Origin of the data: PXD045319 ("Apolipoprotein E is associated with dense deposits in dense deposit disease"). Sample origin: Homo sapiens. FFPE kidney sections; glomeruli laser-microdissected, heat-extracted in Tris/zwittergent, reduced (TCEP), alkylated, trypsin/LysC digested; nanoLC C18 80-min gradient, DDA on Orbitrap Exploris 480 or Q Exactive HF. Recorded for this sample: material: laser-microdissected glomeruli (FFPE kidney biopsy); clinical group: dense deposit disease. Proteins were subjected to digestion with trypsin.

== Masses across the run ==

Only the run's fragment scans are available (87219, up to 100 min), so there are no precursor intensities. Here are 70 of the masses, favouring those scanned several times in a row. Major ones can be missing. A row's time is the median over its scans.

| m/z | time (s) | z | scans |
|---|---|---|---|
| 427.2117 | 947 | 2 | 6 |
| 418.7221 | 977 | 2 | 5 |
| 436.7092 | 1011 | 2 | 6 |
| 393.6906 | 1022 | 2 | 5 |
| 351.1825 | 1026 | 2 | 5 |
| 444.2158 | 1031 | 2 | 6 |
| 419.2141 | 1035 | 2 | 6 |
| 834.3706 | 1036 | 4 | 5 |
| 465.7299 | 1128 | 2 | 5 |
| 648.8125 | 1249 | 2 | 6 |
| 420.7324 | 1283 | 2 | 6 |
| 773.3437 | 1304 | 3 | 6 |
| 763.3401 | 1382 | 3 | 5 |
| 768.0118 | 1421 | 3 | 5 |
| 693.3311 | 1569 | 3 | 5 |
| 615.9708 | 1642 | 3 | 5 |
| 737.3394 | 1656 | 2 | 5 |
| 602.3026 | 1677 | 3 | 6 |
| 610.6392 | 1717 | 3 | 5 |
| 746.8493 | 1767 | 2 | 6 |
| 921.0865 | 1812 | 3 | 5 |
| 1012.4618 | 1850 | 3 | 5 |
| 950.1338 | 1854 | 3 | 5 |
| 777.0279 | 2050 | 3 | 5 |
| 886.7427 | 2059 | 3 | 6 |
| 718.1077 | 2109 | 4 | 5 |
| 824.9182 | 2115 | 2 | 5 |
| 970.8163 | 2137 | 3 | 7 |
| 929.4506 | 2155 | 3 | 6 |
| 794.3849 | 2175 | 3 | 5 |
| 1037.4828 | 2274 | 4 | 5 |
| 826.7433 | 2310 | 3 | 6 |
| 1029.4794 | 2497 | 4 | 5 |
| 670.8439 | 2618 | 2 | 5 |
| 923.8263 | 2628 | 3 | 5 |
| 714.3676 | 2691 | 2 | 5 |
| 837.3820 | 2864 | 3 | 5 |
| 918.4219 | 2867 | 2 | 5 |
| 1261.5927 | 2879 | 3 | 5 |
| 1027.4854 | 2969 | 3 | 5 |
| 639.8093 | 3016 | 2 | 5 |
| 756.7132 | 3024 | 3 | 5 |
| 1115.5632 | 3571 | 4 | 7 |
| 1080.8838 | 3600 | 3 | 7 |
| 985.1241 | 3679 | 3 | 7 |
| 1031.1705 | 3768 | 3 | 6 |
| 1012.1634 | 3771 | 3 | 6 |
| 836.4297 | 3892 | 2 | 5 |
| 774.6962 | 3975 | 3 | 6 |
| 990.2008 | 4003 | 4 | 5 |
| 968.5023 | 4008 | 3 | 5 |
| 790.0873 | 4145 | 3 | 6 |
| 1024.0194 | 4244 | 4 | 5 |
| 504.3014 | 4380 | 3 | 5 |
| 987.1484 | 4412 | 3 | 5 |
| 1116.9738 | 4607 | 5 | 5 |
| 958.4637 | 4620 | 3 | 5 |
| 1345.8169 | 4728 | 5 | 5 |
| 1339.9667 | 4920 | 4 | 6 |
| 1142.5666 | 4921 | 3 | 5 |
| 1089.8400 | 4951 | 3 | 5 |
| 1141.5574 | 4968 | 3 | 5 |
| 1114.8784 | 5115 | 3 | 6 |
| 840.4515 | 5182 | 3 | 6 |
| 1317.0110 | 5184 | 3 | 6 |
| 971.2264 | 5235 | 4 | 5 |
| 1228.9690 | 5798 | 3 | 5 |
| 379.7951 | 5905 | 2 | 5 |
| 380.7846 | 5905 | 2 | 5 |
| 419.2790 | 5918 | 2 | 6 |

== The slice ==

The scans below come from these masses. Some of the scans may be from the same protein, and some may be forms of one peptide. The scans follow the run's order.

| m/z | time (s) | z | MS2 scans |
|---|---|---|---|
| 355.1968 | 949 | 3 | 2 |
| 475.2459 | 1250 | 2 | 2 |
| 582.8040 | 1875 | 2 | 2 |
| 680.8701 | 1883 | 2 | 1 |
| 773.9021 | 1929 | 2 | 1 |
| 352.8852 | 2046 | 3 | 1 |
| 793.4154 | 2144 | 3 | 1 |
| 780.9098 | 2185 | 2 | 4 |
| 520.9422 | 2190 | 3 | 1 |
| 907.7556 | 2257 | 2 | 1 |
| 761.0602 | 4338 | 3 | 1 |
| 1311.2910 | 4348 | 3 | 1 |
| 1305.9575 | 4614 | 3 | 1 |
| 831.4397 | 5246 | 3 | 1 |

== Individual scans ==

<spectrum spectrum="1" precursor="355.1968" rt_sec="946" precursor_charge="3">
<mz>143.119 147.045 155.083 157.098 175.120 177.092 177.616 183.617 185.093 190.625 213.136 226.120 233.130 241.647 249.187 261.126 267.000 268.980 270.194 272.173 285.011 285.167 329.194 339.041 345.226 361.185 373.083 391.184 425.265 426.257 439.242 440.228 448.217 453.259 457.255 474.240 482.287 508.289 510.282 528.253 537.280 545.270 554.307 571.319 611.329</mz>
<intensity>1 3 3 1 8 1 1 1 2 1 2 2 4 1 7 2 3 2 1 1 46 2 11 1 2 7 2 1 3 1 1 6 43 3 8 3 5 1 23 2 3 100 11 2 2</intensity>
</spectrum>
Match: ARGPAGPQGPR (confidence 99%)
Peak assignments: 175.120 (y1); 226.120 (int. GPA); 272.173 (y2); 285.167 (b3); 329.194 (y3); 425.265 (a5); 439.242 (y4-H2O); 440.228 (y4-NH3); 453.259 (b5); 457.255 (y4); 482.287 (a6); 510.282 (b6); 537.280 (y5-NH3); 554.307 (y5); 611.329 (y6)

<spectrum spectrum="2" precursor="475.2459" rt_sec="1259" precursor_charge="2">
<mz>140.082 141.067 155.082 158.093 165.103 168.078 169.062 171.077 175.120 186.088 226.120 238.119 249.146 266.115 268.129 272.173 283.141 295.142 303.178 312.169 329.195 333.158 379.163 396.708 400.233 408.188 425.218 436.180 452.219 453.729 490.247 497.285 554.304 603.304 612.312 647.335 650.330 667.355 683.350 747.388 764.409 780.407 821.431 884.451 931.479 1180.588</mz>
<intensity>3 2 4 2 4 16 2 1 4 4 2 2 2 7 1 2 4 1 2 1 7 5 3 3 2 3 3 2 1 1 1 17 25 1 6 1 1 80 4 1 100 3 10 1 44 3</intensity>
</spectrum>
Match: ANSYKNPR (confidence 80%)
Peak assignments: 158.093 (a2); 168.078 (b2-H2O); 169.062 (b2-NH3); 175.120 (y1); 186.088 (b2); 249.146 (y4-NH3²⁺); 272.173 (y2); 408.188 (a4); 436.180 (b4); 497.285 (y4-NH3); 747.388 (y6-NH3); 764.409 (y6)

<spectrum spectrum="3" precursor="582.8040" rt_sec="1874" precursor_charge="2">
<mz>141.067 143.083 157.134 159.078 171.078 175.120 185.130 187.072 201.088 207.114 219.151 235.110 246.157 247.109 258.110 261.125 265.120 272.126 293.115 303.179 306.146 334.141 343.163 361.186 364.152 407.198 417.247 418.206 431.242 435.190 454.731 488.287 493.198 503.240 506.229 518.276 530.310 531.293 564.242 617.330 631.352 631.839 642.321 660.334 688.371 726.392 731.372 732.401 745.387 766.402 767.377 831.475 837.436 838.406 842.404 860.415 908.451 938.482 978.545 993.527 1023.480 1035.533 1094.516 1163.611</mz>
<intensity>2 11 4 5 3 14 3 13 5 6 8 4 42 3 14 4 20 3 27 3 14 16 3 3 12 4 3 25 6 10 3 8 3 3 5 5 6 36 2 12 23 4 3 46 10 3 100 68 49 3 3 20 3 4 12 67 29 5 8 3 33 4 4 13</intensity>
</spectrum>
Match: GEFVTTVQQR (confidence 99%)
Peak assignments: 159.078 (a2); 175.120 (y1); 187.072 (b2); 303.179 (y2); 306.146 (a3); 334.141 (b3); 431.242 (y3); 530.310 (y4); 631.352 (y5); 732.401 (y6); 831.475 (y7); 978.545 (y8)
Likely also present: AAYEAELGDAR, 2+, precursor 583.28. Ions: 143.083 (b2); 246.157 (y2); 361.186 (y3); 418.206 (y4); 435.190 (b4); 506.229 (b5); 531.293 (y5); 660.334 (y6); 731.372 (y7); 860.415 (y8); 1023.480 (y9); 1094.516 (y10)

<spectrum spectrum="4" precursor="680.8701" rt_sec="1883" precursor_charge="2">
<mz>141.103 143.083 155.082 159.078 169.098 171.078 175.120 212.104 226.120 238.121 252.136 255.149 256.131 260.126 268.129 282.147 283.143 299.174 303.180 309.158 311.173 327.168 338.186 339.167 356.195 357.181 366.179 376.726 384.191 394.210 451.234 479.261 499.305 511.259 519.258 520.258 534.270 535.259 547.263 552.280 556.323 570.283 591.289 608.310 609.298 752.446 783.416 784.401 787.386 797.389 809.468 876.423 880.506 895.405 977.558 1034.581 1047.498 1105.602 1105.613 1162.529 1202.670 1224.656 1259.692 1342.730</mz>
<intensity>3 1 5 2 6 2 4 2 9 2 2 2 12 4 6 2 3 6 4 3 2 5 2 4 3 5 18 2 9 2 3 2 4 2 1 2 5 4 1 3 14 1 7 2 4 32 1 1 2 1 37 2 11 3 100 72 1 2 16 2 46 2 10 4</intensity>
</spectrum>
Match: TGPAGPAGPVGPVGAR (confidence 99%)
Peak assignments: 141.103 (int. PA-CO); 155.082 (int. GP); 159.078 (b2); 169.098 (int. PA); 175.120 (y1); 226.120 (int. GPA); 238.121 (b3-H2O); 256.131 (b3); 283.143 (int. GPAG); 299.174 (a4); 303.180 (y3); 309.158 (b4-H2O); 311.173 (int. GPVG); 327.168 (b4); 356.195 (a5); 366.179 (b5-H2O); 376.726 (y8²⁺); 384.191 (b5); 394.210 (int. PAGPA); 451.234 (int. PAGPAG); 479.261 (int. PAGPVG); 499.305 (y5); 534.270 (b7-H2O); 552.280 (b7); 556.323 (y6); 591.289 (b8-H2O); 609.298 (b8); 752.446 (y8); 809.468 (y9); 880.506 (y10); 977.558 (y11); 1034.581 (y12); 1105.613 (y13); 1202.670 (y14); 1259.692 (y15)

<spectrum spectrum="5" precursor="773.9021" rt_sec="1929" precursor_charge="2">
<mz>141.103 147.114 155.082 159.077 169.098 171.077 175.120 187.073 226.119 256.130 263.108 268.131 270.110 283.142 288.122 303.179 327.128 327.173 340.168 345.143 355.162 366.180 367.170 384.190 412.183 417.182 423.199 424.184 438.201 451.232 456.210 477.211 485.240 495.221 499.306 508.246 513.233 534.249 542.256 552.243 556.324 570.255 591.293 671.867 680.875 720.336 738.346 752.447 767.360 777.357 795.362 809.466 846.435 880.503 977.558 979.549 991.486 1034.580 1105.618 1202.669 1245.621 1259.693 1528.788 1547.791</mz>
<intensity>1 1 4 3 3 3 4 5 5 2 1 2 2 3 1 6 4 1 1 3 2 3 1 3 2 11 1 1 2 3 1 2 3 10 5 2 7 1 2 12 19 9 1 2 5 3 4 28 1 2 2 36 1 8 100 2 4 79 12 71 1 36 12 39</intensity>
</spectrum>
Against scan 4, the neutral mass is about 186.06 Da heavier. Recurring here: scan 4's y8, y9, y10, y11, y12, y13, y14 and y15. Moved by the same mass: scan 4's b2 to 345.143 (b4 here), b4 to 513.233 (b6 here), b5 to 570.255 (b7 here), b7 to 738.346 (b9 here), b8 to 795.362 (b10 here).
Match: GETGPAGPAGPVGPVGAR (confidence 99%)
Peak assignments: 141.103 (int. PA-CO); 155.082 (int. GP); 159.077 (a2); 169.098 (int. PA); 175.120 (y1); 187.073 (b2); 226.119 (int. GPA); 256.130 (int. TGP); 270.110 (b3-H2O); 283.142 (int. GPAG); 288.122 (b3); 303.179 (y3); 327.128 (b4-H2O); 345.143 (b4); 424.184 (b5-H2O); 451.232 (int. PAGPAG); 485.240 (a6); 495.221 (b6-H2O); 499.306 (y5); 513.233 (b6); 542.256 (a7); 552.243 (b7-H2O); 556.324 (y6); 570.255 (b7); 671.867 (y16-H2O²⁺); 680.875 (y16²⁺); 720.336 (b9-H2O); 738.346 (b9); 752.447 (y8); 777.357 (b10-H2O); 795.362 (b10); 809.466 (y9); 880.503 (y10); 977.558 (y11); 991.486 (b12); 1034.580 (y12); 1105.618 (y13); 1202.669 (y14); 1259.693 (y15)

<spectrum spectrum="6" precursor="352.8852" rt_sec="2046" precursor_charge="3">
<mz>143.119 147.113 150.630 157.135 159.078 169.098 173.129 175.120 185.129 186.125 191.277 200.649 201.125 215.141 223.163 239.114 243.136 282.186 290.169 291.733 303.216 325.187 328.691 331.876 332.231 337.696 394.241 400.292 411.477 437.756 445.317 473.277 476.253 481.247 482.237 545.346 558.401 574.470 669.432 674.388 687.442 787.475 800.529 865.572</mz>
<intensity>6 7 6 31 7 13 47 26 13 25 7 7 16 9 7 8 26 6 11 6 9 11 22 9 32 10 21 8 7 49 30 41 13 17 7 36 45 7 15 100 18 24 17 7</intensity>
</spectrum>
Match: GVLLEEKLR (confidence 95%)
Peak assignments: 175.120 (y1); 328.691 (y5-H2O²⁺); 337.696 (y5²⁺); 394.241 (y6²⁺); 545.346 (y4); 674.388 (y5); 787.475 (y6)

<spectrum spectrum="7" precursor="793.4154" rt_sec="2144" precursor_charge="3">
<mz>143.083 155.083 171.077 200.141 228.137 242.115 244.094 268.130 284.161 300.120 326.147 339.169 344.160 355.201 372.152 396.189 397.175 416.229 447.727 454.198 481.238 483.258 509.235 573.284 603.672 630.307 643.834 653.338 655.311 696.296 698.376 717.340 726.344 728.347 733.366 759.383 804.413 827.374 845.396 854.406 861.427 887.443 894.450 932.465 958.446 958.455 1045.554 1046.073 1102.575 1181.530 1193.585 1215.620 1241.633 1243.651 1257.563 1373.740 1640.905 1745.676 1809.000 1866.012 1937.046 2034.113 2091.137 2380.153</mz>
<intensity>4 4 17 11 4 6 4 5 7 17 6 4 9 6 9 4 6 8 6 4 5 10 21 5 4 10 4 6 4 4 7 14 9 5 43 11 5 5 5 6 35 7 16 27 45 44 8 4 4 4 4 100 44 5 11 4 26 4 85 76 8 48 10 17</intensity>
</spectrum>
Match: no confident match

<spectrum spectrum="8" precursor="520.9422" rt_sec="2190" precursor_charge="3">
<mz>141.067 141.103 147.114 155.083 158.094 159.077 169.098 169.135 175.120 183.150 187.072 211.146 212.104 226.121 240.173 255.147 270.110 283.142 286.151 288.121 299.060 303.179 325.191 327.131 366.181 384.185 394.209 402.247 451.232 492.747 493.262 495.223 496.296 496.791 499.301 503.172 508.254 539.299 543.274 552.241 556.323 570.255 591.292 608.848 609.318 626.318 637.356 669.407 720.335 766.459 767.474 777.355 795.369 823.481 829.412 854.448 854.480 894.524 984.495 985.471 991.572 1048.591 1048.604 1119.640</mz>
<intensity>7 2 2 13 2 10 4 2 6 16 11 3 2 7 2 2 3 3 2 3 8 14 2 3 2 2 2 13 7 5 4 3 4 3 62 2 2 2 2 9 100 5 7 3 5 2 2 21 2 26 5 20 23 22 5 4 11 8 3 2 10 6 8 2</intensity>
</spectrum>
Match: not identified

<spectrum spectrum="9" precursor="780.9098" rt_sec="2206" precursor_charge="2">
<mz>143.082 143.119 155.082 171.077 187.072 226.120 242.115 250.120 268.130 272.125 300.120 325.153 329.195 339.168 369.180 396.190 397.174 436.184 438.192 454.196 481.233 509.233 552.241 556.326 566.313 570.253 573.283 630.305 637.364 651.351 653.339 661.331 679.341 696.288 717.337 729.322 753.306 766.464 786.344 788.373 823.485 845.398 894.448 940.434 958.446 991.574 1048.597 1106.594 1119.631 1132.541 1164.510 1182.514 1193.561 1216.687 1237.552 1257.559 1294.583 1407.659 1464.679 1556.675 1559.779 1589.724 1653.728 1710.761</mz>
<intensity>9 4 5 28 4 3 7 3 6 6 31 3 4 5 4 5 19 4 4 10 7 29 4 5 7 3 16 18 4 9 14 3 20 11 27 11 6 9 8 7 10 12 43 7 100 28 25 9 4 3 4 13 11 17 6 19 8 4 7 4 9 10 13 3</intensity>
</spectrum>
Match: not identified

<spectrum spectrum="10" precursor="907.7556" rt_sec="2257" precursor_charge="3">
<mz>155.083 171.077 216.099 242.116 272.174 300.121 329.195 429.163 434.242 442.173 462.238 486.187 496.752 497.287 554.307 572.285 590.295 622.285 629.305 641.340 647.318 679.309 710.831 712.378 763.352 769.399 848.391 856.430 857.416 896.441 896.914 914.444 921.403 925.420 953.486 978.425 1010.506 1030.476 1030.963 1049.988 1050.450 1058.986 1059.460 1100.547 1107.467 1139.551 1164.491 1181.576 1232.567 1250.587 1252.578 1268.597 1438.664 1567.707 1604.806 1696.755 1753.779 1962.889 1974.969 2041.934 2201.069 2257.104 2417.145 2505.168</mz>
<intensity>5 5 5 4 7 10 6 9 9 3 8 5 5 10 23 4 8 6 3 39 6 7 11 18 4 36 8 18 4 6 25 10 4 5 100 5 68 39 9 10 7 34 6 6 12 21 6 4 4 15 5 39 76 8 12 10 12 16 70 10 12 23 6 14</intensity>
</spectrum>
Match: no reliable match

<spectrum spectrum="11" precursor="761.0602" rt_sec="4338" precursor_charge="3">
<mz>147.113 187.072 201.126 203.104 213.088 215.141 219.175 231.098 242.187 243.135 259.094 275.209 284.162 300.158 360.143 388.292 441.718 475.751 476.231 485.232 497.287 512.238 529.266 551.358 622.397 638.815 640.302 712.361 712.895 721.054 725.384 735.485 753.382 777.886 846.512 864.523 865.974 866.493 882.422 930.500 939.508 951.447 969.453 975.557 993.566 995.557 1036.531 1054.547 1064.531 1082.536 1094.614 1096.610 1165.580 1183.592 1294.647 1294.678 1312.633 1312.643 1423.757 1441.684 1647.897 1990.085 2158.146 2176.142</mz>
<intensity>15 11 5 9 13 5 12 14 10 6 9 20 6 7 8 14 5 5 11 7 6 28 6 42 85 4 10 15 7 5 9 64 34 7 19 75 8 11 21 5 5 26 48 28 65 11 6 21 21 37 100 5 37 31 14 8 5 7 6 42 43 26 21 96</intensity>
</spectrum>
Match: unassigned

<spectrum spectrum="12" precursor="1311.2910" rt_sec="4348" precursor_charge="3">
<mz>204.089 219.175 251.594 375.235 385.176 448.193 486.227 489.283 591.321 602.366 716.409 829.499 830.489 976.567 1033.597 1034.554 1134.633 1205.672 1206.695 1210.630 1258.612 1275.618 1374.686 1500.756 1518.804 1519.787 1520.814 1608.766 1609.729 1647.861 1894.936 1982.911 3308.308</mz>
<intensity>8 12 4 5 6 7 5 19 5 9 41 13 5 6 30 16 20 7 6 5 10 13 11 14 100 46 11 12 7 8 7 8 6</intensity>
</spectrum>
Match: ESPLSLYNEELVSM(ox)NVQGDYEPTDATGFININSLR (confidence 90%)
Peak assignments: 375.235 (y3); 385.176 (int. PTDA); 448.193 (int. VSM(ox)N); 489.283 (y4); 602.366 (y5); 716.409 (y6); 829.499 (y7); 976.567 (y8); 1033.597 (y9); 1134.633 (y10); 1205.672 (y11); 1275.618 (b11); 1374.686 (b12); 1518.804 (y14); 1608.766 (b14); 1647.861 (y15)

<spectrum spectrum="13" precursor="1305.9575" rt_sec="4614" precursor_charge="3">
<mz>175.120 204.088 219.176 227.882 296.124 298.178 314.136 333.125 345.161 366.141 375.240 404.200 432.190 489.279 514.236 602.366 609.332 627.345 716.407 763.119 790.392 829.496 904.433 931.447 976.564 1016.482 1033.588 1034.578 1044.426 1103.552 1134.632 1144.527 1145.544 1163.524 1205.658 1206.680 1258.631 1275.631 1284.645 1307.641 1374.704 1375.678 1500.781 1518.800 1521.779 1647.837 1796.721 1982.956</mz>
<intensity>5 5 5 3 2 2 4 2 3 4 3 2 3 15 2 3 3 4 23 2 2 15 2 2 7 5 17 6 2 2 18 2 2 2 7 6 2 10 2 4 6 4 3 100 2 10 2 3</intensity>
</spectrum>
Relative to scan 12, this peptide measures about 16.00 Da lighter. The peaks in common include that scan's y6, y7, y8, y9, y10, y11, y14 and y15.
Match: ESPLSLYNEELVSMNVQGDYEPTDATGFININSLR (confidence 99%)
Peak assignments: 175.120 (y1); 296.124 (b3-H2O); 298.178 (int. SPL); 314.136 (b3); 333.125 (int. SMN); 345.161 (int. MNV); 375.240 (y3); 432.190 (int. VSMN); 489.279 (y4); 602.366 (y5); 609.332 (b6-H2O); 627.345 (b6); 716.407 (y6); 790.392 (b7); 829.496 (y7); 904.433 (b8); 976.564 (y8); 1016.482 (b9-NH3); 1033.588 (y9); 1134.632 (y10); 1144.527 (b10-H2O); 1205.658 (y11); 1275.631 (b11); 1374.704 (b12); 1500.781 (y14-H2O); 1518.800 (y14); 1647.837 (y15); 1982.956 (y18)

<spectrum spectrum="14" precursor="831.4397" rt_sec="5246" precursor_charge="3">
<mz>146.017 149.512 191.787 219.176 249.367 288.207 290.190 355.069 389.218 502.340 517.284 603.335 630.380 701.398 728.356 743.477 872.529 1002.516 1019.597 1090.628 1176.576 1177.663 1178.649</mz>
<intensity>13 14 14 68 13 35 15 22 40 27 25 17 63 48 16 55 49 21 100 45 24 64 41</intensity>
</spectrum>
Match: (cam)-LFAQLAGEDAEISAFELQTILR (confidence 40%)
Peak assignments: 288.207 (y2); 290.190 (a2); 389.218 (b3); 502.340 (y4); 517.284 (b4); 701.398 (b6); 743.477 (y6); 872.529 (y7); 1019.597 (y8); 1090.628 (y9); 1177.663 (y10)

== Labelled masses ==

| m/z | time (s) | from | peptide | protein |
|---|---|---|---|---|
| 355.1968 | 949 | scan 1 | ARGPAGPQGPR | COL1A1 |
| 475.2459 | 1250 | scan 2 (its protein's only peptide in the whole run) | ANSYKNPR (uncertain) | ANKLE2, if the peptide is right (rests on one peptide) |
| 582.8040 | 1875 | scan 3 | GEFVTTVQQR | MDH1 |
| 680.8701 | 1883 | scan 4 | TGPAGPAGPVGPVGAR | COL1A1 |
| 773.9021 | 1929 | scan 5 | GETGPAGPAGPVGPVGAR | COL1A1 |
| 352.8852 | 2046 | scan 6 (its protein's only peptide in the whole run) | GVLLEEKLR | MICALL1 (rests on one peptide) |
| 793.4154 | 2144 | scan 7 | unassigned | - |
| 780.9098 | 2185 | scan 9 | unassigned | - |
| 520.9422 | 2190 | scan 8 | unassigned | - |
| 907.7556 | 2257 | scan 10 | unassigned | - |
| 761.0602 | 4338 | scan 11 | unassigned | - |
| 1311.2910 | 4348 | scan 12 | ESPLSLYNEELVSM(ox)NVQGDYEPTDATGFININSLR | ASS1 |
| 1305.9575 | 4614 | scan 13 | ESPLSLYNEELVSMNVQGDYEPTDATGFININSLR | ASS1 |
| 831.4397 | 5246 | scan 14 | (cam)-LFAQLAGEDAEISAFELQTILR (only a guess) | CAPN2, if the peptide is right |

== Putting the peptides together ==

- Scans 1, 4 and 5: 3 peptides of Collagen alpha-1(I) chain (COL1A1, P02452). These scans cover residues 1067-1093 of its 1464 residues.